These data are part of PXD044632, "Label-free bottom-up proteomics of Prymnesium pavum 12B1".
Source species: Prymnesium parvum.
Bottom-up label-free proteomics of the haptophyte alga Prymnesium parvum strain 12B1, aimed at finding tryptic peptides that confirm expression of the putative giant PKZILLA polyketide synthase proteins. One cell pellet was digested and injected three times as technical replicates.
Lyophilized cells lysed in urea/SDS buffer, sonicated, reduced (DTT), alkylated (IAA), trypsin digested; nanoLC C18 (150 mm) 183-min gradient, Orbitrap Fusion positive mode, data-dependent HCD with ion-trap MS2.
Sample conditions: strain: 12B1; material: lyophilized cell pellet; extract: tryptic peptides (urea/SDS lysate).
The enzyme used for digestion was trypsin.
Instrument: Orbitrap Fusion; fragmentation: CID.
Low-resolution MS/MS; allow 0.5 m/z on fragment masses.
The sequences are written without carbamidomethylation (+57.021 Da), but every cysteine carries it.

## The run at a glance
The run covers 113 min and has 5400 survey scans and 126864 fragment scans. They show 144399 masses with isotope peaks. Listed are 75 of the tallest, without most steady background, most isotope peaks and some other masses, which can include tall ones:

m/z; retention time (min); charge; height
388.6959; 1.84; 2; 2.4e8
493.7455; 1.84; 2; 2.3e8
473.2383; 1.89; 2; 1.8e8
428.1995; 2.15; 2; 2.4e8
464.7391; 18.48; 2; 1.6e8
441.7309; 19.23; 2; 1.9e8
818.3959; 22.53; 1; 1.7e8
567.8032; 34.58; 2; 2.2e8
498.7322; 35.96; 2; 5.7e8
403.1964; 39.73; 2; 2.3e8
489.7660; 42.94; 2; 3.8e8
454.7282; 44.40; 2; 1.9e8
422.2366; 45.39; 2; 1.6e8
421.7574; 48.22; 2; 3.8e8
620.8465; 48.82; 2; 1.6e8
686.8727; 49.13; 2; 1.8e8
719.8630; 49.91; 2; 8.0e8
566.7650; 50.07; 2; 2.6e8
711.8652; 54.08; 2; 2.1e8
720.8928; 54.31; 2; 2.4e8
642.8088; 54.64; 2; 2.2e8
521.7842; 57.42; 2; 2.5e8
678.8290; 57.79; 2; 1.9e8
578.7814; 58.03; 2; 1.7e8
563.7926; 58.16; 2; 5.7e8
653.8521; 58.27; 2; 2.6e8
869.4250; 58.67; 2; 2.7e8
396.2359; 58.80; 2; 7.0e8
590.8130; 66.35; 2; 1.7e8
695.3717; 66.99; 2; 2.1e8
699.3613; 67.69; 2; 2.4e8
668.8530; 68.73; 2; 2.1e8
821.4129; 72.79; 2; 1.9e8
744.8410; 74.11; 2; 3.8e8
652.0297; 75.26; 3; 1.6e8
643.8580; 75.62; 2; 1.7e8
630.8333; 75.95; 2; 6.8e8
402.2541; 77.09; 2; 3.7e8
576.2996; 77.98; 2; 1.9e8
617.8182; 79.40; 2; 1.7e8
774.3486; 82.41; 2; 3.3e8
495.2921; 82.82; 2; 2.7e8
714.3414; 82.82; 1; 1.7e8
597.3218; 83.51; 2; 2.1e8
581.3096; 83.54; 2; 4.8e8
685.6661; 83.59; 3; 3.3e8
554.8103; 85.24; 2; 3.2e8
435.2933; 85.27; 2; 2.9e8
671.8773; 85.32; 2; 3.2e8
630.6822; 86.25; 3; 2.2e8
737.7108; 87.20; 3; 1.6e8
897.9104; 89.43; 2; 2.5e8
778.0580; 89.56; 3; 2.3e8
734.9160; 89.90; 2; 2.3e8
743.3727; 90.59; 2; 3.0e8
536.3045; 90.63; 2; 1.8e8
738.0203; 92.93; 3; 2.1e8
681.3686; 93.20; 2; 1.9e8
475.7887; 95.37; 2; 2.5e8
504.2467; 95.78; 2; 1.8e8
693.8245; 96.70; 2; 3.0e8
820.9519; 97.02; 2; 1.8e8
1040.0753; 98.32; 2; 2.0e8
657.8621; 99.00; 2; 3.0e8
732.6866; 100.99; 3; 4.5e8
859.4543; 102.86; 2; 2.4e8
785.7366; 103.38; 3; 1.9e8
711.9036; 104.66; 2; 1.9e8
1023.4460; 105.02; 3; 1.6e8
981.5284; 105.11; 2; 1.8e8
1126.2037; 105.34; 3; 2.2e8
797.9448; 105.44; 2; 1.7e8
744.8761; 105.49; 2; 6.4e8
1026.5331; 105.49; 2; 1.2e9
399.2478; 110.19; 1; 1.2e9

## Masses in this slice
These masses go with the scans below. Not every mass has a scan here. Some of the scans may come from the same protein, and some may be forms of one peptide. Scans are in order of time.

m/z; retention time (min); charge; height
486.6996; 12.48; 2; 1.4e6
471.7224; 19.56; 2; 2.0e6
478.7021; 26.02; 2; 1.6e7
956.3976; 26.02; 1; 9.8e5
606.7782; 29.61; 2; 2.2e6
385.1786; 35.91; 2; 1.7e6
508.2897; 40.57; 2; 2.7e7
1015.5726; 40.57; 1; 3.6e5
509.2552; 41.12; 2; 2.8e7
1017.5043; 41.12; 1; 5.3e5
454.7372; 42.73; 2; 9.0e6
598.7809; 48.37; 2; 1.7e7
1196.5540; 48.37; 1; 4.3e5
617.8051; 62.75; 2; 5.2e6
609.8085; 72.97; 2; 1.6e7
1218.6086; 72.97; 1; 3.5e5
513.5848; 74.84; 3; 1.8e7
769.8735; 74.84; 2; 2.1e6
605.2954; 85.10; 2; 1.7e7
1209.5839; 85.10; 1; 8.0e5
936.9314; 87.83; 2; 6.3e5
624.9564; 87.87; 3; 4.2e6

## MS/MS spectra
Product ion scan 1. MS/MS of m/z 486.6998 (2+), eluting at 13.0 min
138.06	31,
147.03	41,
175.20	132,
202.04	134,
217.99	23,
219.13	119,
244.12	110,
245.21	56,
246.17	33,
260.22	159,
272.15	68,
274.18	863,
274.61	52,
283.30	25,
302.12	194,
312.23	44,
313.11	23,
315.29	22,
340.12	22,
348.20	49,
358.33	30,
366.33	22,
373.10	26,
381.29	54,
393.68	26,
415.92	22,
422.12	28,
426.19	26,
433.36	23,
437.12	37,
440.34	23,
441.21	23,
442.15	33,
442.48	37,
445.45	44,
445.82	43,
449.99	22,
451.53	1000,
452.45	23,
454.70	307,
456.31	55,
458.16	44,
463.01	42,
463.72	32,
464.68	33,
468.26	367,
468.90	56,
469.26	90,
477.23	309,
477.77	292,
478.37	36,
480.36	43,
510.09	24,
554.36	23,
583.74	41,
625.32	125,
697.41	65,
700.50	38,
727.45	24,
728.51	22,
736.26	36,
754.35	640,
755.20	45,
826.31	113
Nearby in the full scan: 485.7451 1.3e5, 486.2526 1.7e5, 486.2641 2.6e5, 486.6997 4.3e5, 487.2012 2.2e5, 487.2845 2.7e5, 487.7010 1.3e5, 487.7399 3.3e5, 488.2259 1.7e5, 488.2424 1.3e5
Annotated peaks: b2-NH3 (202.04), b2 (219.13), b3 (348.20), y3 (381.29), y7²⁺ (451.53), p-H2O²⁺ (477.23), y5 (625.32), y6-H2O (736.26), y6 (754.35), b7 (826.31)
First choice: AM(ox)EDEYAK
Confidence: secure
Lower-ranked matches: -
Protein: Thioredoxin domain-containing protein (AB1Y20_000819, A0AB34K6I6)

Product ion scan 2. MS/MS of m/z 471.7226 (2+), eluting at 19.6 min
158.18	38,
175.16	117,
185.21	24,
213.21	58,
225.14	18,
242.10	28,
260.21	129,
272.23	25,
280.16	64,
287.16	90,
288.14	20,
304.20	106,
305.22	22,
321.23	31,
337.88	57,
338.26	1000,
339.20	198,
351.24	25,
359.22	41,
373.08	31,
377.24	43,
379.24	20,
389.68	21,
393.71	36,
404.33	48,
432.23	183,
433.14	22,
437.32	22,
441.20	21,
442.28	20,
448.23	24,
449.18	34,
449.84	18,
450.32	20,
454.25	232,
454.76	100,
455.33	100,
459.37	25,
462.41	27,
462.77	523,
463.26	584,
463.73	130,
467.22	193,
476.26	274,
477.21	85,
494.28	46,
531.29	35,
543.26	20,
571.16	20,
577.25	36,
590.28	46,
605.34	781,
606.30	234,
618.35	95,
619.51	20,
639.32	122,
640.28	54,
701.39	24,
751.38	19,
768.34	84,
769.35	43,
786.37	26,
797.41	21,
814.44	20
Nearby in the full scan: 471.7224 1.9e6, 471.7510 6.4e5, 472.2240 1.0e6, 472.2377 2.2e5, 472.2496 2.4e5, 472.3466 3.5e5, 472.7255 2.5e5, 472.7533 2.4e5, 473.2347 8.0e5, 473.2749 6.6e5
Annotated peaks: y1-NH3 (158.18), y1 (175.16), b2-NH3 (287.16), b2 (304.20), y2-NH3 (321.23), y2 (338.26), a4 (448.23), y3-H2O (449.18), p-H2O²⁺ (462.77), y3 (467.22), b4 (476.26), b4+i (477.21), b5 (605.34), b5+i (606.30), y5 (639.32), y5+i (640.28), b6-NH3 (751.38), b6 (768.34), b6+i (769.35)
First choice: FRGDEYR
Confidence: uncertain
Lower-ranked matches: -
Protein: Thioredoxin domain-containing protein (AB1Y20_000819, A0AB34K6I6), if the peptide is right

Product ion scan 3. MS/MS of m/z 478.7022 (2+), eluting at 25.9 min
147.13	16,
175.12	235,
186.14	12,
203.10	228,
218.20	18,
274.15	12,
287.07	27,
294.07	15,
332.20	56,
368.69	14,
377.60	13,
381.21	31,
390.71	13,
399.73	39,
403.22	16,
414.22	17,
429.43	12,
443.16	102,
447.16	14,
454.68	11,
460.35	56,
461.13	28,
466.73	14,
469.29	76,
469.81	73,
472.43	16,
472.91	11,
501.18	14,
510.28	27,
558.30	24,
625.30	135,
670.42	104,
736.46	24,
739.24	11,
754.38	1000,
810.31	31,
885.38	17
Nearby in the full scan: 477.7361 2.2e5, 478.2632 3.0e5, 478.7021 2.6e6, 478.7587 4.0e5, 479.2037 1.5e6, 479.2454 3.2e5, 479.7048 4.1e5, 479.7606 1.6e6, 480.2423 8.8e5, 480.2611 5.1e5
Compared with scan 1, the neutral mass is about 16.00 Da lighter. The peaks in common include scan 1's y3, y5 and y6. Shifted by that mass, divided by the ion's charge: that scan's b2 to 203.10, b3 to 332.20, b7 to 810.31, y7²⁺ to 443.16.
Annotated peaks: y1 (147.13), a2 (175.12), b2 (203.10), y2 (218.20), b3 (332.20), y3 (381.21), y7²⁺ (443.16), b4 (447.16), p-H2O²⁺ (469.81), y4 (510.28), b5-H2O (558.30), y5 (625.30), y6-H2O (736.46), b6 (739.24), y6 (754.38), b7 (810.31)
First choice: AMEDEYAK
Confidence: secure
Lower-ranked matches: -
Protein: Thioredoxin domain-containing protein (AB1Y20_000819, A0AB34K6I6)

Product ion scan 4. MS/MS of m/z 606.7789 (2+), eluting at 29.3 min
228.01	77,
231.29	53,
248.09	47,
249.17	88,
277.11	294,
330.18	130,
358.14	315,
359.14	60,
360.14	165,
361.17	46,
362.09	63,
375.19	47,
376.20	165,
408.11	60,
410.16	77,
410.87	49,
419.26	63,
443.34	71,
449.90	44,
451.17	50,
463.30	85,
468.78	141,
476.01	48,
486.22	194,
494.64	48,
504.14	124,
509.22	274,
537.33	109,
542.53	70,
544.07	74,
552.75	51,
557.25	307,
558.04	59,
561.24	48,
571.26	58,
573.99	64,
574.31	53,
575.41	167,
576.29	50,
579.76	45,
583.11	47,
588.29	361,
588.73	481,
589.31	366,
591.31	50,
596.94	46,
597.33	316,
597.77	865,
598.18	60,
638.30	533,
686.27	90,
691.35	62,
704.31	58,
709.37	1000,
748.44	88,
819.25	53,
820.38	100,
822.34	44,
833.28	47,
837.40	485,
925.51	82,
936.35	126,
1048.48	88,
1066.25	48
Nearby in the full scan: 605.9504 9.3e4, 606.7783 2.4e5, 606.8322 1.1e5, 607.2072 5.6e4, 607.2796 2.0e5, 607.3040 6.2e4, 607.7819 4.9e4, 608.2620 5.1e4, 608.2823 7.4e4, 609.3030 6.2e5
Annotated peaks: y2 (248.09), a2 (249.17), b2 (277.11), b3-H2O (358.14), y3 (362.09), b3 (376.20), y7²⁺ (419.26), y8²⁺ (468.78), b4-H2O (486.22), b4 (504.14), y4 (509.22), b5-H2O (557.25), b5 (575.41), b5+i (576.29), p-H2O²⁺ (597.77), y5 (638.30), b6-H2O (686.27), y6-H2O (691.35), b6 (704.31), y6 (709.37), y7-NH3 (820.38), b7-H2O (833.28), y7 (837.40), y8 (936.35), b9-H2O (1048.48)
First choice: EFVQAEM(ox)NTK
Confidence: secure
Lower-ranked matches: -
Protein: Thioredoxin domain-containing protein (AB1Y20_000819, A0AB34K6I6)

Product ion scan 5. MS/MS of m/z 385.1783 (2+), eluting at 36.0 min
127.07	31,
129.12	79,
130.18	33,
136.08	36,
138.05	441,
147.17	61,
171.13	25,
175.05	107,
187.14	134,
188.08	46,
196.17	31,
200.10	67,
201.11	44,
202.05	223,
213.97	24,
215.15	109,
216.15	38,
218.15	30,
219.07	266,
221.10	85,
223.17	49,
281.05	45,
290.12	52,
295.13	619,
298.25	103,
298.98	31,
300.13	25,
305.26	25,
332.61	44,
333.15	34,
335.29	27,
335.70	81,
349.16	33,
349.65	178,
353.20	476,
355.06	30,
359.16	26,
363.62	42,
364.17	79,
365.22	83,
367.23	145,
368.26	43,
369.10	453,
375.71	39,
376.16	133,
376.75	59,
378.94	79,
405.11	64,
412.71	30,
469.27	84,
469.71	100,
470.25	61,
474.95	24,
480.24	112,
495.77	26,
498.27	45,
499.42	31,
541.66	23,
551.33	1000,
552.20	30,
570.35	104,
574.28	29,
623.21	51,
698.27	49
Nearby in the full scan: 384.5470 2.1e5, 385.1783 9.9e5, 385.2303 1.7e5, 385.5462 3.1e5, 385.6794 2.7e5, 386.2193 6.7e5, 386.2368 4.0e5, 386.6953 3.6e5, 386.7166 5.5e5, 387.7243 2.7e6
Annotated peaks: y1-H2O (129.12), y1 (147.17), y2-H2O (200.10), y2 (218.15), b2 (219.07), b3 (290.12), y6²⁺ (349.65), y3 (365.22), p-H2O²⁺ (376.16), b4 (405.11), y4 (480.24), y5 (551.33), b6 (623.21), y6 (698.27)
First choice: AM(ox)ADFAK
Confidence: secure
Lower-ranked matches: -
Protein: Thioredoxin domain-containing protein (AB1Y20_000819, A0AB34K6I6)

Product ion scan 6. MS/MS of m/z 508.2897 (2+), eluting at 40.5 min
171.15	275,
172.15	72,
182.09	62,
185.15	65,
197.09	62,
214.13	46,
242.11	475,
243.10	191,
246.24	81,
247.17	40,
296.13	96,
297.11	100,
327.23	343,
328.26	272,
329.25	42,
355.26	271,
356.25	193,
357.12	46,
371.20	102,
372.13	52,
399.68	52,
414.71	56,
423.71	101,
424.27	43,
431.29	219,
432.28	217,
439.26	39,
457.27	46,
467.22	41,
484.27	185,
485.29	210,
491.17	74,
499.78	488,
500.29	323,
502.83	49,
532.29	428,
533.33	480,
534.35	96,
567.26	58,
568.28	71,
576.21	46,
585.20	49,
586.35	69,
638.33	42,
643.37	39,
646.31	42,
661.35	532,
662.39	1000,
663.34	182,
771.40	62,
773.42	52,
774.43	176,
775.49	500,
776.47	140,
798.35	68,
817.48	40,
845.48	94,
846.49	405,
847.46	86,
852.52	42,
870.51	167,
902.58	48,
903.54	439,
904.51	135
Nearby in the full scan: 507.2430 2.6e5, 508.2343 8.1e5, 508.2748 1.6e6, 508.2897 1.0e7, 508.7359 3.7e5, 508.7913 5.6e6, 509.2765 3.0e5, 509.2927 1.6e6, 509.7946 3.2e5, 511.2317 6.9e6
Annotated peaks: b2 (171.15), a3 (214.13), b3 (242.11), y2 (246.24), a4 (327.23), b4 (355.26), y8²⁺ (423.71), y4 (431.29), b5 (484.27), y5 (532.29), b6-H2O (567.26), b6 (585.20), y6-H2O (643.37), y6 (661.35), y7 (774.43), y8 (845.48), b9-NH3 (852.52), y9 (902.58)
First choice: IGALETGQVK
Confidence: secure
Lower-ranked matches: -
Protein: Thioredoxin domain-containing protein (AB1Y20_000819, A0AB34K6I6)

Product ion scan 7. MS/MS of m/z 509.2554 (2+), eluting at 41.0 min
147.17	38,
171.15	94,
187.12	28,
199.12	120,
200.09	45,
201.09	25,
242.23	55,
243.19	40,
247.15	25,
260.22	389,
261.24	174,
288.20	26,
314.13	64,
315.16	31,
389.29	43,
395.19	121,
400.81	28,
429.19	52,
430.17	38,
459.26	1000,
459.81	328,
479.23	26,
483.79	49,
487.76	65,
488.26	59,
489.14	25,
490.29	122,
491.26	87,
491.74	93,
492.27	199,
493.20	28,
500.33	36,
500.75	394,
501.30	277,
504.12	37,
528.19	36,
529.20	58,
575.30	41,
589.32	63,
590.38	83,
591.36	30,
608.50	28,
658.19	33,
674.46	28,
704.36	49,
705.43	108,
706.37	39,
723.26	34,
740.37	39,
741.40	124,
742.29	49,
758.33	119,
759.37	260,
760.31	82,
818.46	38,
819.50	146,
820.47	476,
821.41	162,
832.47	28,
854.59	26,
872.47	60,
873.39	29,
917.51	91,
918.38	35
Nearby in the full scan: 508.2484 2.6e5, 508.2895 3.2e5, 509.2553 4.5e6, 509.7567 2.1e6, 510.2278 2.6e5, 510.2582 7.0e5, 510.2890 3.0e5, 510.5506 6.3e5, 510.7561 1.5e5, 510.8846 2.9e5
Annotated peaks: y1 (147.17), a2 (171.15), b2 (199.12), y2-H2O (242.23), y2 (260.22), b3 (314.13), y3 (389.29), b4 (429.19), y4 (490.29), p-H2O²⁺ (500.75), b5 (528.19), y5 (589.32), y6 (704.36), b7-H2O (740.37), b7 (758.33), y7 (819.50)
First choice: TPDDVTELK
Confidence: secure
Lower-ranked matches: -
Protein: Thioredoxin domain-containing protein (AB1Y20_000819, A0AB34K6I6)

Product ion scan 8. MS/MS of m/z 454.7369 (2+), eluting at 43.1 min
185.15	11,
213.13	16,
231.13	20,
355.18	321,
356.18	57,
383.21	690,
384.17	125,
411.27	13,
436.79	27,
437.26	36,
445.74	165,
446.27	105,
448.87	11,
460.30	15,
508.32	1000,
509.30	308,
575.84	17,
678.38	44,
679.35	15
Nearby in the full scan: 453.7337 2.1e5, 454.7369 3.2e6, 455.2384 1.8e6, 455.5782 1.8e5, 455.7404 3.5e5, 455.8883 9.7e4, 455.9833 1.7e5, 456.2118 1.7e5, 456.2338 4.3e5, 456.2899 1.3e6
Annotated peaks: b4-H2O (383.21), b4-H2O+i (384.17), y3 (411.27), p-H2O²⁺ (445.74), y4 (508.32), y4+i (509.30), y6 (678.38), y6+i (679.35)
First choice: ETGLPTYK
Confidence: probable
Lower-ranked matches: -
Protein: Thioredoxin domain-containing protein (AB1Y20_000819, A0AB34K6I6)

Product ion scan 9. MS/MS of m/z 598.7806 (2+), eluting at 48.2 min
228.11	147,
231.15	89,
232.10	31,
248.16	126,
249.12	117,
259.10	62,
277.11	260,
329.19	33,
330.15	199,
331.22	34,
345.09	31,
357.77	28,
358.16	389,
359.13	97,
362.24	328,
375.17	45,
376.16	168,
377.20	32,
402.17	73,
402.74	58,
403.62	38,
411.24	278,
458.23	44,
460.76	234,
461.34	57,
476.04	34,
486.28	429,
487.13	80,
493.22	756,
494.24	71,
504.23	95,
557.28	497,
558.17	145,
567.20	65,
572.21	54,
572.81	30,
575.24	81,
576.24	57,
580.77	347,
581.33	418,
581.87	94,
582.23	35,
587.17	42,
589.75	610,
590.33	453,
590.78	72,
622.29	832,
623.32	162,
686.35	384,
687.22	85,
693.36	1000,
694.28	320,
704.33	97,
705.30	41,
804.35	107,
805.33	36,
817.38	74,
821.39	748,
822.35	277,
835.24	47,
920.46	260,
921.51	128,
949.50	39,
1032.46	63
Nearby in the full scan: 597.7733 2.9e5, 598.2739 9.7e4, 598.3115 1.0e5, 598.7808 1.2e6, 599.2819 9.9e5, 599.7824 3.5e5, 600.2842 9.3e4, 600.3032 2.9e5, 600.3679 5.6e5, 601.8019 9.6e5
Compared with scan 4, this peptide measures about 16.00 Da lighter. Shared peaks include scan 4's b2, b3, b4, b5, b6, y2 and y3. Moved by the same mass, divided by the ion's charge: scan 4's y4 to 493.22, y5 to 622.29, y6 to 693.36, y7 to 821.39, y7²⁺ to 411.24.
Annotated peaks: y2-NH3 (231.15), y2 (248.16), b2-H2O (259.10), b2 (277.11), y3-NH3 (345.09), b3-H2O (358.16), b3-H2O+i (359.13), y3 (362.24), b3 (376.16), b3+i (377.20), y7²⁺ (411.24), y8²⁺ (460.76), b4-H2O (486.28), y4 (493.22), y4+i (494.24), b4 (504.23), b5-H2O (557.28), b5-H2O+i (558.17), b5 (575.24), p-H2O²⁺ (589.75), y5 (622.29), y5+i (623.32), b6-H2O (686.35), b6-H2O+i (687.22), y6 (693.36), y6+i (694.28), b6 (704.33), b6+i (705.30), y7-NH3 (804.35), y7-NH3+i (805.33), b7-H2O (817.38), y7 (821.39), y7+i (822.35), b7 (835.24), y8 (920.46), y8+i (921.51), b8 (949.50), b9-H2O (1032.46)
First choice: EFVQAEMNTK
Confidence: secure
Lower-ranked matches: -
Protein: Thioredoxin domain-containing protein (AB1Y20_000819, A0AB34K6I6)

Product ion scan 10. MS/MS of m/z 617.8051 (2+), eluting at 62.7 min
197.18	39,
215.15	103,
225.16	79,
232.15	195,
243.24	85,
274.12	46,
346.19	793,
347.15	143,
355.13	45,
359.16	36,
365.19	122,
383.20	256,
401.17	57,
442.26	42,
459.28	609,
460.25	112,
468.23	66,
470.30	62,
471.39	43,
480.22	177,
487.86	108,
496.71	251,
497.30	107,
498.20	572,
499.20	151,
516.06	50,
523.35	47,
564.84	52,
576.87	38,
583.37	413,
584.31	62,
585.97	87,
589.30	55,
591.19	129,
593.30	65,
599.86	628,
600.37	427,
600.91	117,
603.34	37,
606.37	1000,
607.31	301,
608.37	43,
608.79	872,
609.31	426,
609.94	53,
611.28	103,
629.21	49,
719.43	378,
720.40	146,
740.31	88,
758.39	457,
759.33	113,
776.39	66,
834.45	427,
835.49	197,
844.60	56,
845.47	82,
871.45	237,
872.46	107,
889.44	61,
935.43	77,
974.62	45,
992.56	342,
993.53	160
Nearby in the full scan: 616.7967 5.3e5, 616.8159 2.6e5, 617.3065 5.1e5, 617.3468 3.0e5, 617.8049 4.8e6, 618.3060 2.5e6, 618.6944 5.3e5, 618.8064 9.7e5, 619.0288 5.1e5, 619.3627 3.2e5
Annotated peaks: a2 or y2-NH3 (215.15), b2-H2O (225.16), y2 (232.15), b2 (243.24), y3 (346.19), b4-H2O (383.20), b4 (401.17), y4-NH3 (442.26), y4 (459.28), y4+i (460.25), y8²⁺ (468.23), y9-H2O²⁺ (487.86), y9²⁺ (496.71), y5-NH3 (589.30), y5 (606.37), y5+i (607.31), p-H2O²⁺ (608.79), b6-H2O (611.28), b6 (629.21), y6 (719.43), y6+i (720.40), b7-H2O (758.39), b7-H2O+i (759.33), b7 (776.39), y7 (834.45), y7+i (835.49), b8-H2O (871.45), b8-H2O+i (872.46), b8 (889.44), y8 (935.43), y9-H2O (974.62), y9 (992.56), y9+i (993.53)
First choice: ELGTDIM(ox)INGR
Confidence: secure
Lower-ranked matches: -
Protein: Thioredoxin domain-containing protein (AB1Y20_000819, A0AB34K6I6)

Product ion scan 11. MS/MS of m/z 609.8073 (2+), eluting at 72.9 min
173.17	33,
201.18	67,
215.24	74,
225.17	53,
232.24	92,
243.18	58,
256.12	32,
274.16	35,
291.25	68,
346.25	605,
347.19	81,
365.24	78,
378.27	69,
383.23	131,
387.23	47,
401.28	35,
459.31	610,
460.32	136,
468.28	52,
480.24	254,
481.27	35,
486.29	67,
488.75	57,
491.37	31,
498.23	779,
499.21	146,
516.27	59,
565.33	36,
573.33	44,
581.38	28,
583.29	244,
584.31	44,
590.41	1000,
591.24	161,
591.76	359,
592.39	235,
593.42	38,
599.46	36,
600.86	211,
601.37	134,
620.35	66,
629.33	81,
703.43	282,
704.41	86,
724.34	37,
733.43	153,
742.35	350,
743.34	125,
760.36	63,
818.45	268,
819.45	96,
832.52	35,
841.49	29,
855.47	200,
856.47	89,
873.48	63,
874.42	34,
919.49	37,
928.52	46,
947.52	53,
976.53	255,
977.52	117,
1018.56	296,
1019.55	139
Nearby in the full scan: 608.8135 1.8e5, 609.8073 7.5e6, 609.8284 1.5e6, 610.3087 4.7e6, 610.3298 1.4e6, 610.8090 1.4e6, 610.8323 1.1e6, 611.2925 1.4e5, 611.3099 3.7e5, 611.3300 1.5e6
Relative to scan 10, this peptide measures about 16.00 Da lighter. Shared peaks include that scan's b2, b4, b6, y2, y3 and y4. Shifted by that mass: that scan's b7 to 760.36, b8 to 873.48, y5 to 590.41, y6 to 703.43, y7 to 818.45.
Annotated peaks: b2-H2O (225.17), y2 (232.24), b2 (243.18), y3 (346.25), b4-H2O (383.23), b4 (401.28), y4 (459.31), y9²⁺ (488.75), b5-H2O (498.23), b5-H2O+i (499.21), b5 (516.27), y5-NH3 (573.33), y5 (590.41), y5+i (591.24), p-H2O²⁺ (600.86), b6 (629.33), y6 (703.43), y6+i (704.41), b7-H2O (742.35), b7-H2O+i (743.34), b7 (760.36), y7 (818.45), y7+i (819.45), b8-H2O (855.47), b8-H2O+i (856.47), b8 (873.48), b8+i (874.42), y8 (919.49), y9 (976.53), y9+i (977.52)
First choice: ELGTDIMINGR
Confidence: secure
Lower-ranked matches: -
Protein: Thioredoxin domain-containing protein (AB1Y20_000819, A0AB34K6I6)

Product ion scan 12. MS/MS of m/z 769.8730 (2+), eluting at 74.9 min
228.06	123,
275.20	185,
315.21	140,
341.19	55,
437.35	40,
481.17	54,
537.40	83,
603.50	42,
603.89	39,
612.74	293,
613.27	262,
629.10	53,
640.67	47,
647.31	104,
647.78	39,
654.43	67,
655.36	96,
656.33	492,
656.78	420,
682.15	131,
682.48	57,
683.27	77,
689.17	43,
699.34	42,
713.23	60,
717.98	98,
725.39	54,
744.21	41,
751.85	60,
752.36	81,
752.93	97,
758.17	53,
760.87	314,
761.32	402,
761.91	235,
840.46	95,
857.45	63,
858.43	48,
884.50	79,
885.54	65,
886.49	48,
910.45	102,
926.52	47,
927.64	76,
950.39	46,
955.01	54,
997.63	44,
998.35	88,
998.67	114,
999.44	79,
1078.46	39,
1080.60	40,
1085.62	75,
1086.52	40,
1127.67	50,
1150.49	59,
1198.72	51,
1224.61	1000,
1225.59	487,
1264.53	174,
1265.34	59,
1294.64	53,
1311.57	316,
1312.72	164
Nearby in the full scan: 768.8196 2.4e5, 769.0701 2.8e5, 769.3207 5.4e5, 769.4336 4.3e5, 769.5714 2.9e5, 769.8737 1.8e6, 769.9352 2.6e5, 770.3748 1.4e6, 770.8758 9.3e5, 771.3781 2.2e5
Annotated peaks: b2 (228.06), y2 (275.20), b3 (315.21), y4 (537.40), y10²⁺ (612.74), y11-H2O²⁺ (647.31), b6 (655.36), y11²⁺ (656.33), p-H2O²⁺ (760.87), y7 (884.50), y8 (998.67), y9 (1127.67), y10 (1224.61), y10+i (1225.59), b11 (1264.53), b11+i (1265.34), y11-NH3 (1294.64), y11 (1311.57), y11+i (1312.72)
First choice: NLSPENFAEFDKK
Confidence: secure
Lower-ranked matches: -
Protein: Thioredoxin domain-containing protein (AB1Y20_000819, A0AB34K6I6)

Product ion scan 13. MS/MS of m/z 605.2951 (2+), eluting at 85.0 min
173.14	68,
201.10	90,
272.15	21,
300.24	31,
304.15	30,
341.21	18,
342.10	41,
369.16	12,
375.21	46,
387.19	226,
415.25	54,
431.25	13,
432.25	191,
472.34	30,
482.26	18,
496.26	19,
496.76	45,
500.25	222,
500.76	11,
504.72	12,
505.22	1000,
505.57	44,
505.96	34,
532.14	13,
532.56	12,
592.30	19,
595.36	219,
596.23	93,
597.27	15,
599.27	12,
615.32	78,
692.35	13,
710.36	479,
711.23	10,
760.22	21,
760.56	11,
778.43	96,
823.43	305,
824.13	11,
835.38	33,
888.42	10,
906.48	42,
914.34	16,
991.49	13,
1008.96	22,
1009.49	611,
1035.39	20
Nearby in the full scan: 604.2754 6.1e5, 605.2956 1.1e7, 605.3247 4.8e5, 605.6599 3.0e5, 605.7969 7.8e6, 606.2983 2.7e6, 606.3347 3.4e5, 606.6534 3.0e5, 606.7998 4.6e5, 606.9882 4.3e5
Annotated peaks: a2 (173.14), b2 (201.10), y2 (304.15), y3 (375.21), b3 (387.19), y4-NH3 (415.25), y4 (432.25), a4 (472.34), b4 (500.25), y8²⁺ (505.22), y5 (595.36), b5 (615.32), y6 (710.36), y6+i (711.23), b6 (778.43), y7 (823.43), b7 (835.38), b8-H2O (888.42), b8 (906.48), y8 (1009.49), b9 (1035.39)
First choice: SIWLDYGAER
Confidence: secure
Lower-ranked matches: -
Protein: Thioredoxin domain-containing protein (AB1Y20_000819, A0AB34K6I6)

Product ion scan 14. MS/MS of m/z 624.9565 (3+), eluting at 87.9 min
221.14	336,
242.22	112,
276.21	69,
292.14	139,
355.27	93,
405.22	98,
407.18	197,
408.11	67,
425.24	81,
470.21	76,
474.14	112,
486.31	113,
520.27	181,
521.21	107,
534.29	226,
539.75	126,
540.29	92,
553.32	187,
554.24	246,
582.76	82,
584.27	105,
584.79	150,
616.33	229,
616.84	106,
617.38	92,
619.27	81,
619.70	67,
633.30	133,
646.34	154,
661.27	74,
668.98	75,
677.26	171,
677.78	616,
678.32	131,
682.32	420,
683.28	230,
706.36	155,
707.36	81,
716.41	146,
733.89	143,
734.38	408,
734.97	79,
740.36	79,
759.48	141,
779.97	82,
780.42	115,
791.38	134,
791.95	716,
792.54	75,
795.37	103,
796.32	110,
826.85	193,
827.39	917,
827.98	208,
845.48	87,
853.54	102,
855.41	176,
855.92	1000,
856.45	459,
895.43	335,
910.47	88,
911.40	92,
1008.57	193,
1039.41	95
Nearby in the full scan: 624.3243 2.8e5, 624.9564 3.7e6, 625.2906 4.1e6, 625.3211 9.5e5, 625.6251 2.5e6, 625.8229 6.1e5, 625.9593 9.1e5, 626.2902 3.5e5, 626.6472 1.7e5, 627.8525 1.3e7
Annotated peaks: b2 (221.14), b3 (292.14), b4 (407.18), b4+i (408.11), y3 (425.24), b5 or y8²⁺ (520.27), b9²⁺ (539.75), y4 (553.32), y9²⁺ (584.27), p-H2O³⁺ (619.27), b11²⁺ (661.27), y10²⁺ (677.78), y5 (682.32), y5+i (683.28), b6 (706.36), b6+i (707.36), y11²⁺ (733.89), y12²⁺ (791.38), y6 (795.37), y13²⁺ (827.39), y7 (910.47), y8 (1039.41)
First choice: YGADLWKEDIEQYDK
Confidence: secure
Lower-ranked matches: -
Protein: Thioredoxin domain-containing protein (AB1Y20_000819, A0AB34K6I6)

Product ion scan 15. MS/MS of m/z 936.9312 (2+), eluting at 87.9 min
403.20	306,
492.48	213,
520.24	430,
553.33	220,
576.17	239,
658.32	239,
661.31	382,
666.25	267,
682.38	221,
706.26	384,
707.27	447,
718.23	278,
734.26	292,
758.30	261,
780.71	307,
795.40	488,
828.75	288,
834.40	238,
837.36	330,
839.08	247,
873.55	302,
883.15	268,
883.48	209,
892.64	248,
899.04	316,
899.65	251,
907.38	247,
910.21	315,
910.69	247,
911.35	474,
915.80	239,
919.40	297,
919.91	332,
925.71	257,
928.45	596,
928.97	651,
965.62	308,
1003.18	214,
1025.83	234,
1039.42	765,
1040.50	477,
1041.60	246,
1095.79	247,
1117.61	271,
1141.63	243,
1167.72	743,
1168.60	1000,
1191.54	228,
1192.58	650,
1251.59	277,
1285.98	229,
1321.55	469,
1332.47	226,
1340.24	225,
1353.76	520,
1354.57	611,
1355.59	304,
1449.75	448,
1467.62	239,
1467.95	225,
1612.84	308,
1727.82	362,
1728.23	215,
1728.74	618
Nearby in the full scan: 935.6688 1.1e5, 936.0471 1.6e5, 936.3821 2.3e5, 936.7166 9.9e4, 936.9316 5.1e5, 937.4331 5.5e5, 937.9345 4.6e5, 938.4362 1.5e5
Same neutral mass as scan 14, in a different charge state and at about the same time. The peaks in common include scan 14's b6, y4, y5, y6, y7, y8 and y11²⁺.
Annotated peaks: b5 (520.24), y4 (553.33), y5 (682.38), b6 (706.26), y11²⁺ (734.26), y6 (795.40), b7 (834.40), y7 (910.21), y8 (1039.42), y8+i (1040.50), y9 (1167.72), b10 (1191.54), y10 (1353.76)
First choice: YGADLWKEDIEQYDK
Confidence: secure
Lower-ranked matches: -
Protein: Thioredoxin domain-containing protein (AB1Y20_000819, A0AB34K6I6)

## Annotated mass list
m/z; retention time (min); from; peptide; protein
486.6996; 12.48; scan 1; AM(ox)EDEYAK; Thioredoxin domain-containing protein (A0AB34K6I6)
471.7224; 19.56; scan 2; FRGDEYR (uncertain); Thioredoxin domain-containing protein (A0AB34K6I6), if the peptide is right
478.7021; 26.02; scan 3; AMEDEYAK; Thioredoxin domain-containing protein (A0AB34K6I6)
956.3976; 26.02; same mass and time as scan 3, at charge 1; AMEDEYAK; Thioredoxin domain-containing protein (A0AB34K6I6)
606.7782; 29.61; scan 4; EFVQAEM(ox)NTK; Thioredoxin domain-containing protein (A0AB34K6I6)
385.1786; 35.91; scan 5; AM(ox)ADFAK; Thioredoxin domain-containing protein (A0AB34K6I6)
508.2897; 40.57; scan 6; IGALETGQVK; Thioredoxin domain-containing protein (A0AB34K6I6)
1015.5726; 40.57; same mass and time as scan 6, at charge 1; IGALETGQVK; Thioredoxin domain-containing protein (A0AB34K6I6)
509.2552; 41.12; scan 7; TPDDVTELK; Thioredoxin domain-containing protein (A0AB34K6I6)
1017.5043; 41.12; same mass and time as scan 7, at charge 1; TPDDVTELK; Thioredoxin domain-containing protein (A0AB34K6I6)
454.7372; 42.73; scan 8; ETGLPTYK; Thioredoxin domain-containing protein (A0AB34K6I6)
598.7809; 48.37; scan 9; EFVQAEMNTK; Thioredoxin domain-containing protein (A0AB34K6I6)
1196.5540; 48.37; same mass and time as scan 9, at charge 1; EFVQAEMNTK; Thioredoxin domain-containing protein (A0AB34K6I6)
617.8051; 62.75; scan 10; ELGTDIM(ox)INGR; Thioredoxin domain-containing protein (A0AB34K6I6)
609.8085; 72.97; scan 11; ELGTDIMINGR; Thioredoxin domain-containing protein (A0AB34K6I6)
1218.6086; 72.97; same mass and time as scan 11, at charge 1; ELGTDIMINGR; Thioredoxin domain-containing protein (A0AB34K6I6)
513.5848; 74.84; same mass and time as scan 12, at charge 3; NLSPENFAEFDKK; Thioredoxin domain-containing protein (A0AB34K6I6)
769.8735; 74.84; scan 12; NLSPENFAEFDKK; Thioredoxin domain-containing protein (A0AB34K6I6)
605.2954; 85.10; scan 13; SIWLDYGAER; Thioredoxin domain-containing protein (A0AB34K6I6)
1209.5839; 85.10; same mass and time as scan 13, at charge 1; SIWLDYGAER; Thioredoxin domain-containing protein (A0AB34K6I6)
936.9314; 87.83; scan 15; YGADLWKEDIEQYDK; Thioredoxin domain-containing protein (A0AB34K6I6)
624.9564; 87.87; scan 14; YGADLWKEDIEQYDK; Thioredoxin domain-containing protein (A0AB34K6I6)

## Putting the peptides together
- Scans 1, 3, 4, 5, 6, 7, 8, 9, 10, 11, 12, 13, 14 and 15: 10 peptides of Thioredoxin domain-containing protein (AB1Y20_000819, A0AB34K6I6). These scans cover residues 98-107, 148-175, 188-198, 294-303, 348-356, 376-383, 387-394, 402-411 and 437-443 of its 448 residues. Scan 2 may belong here too.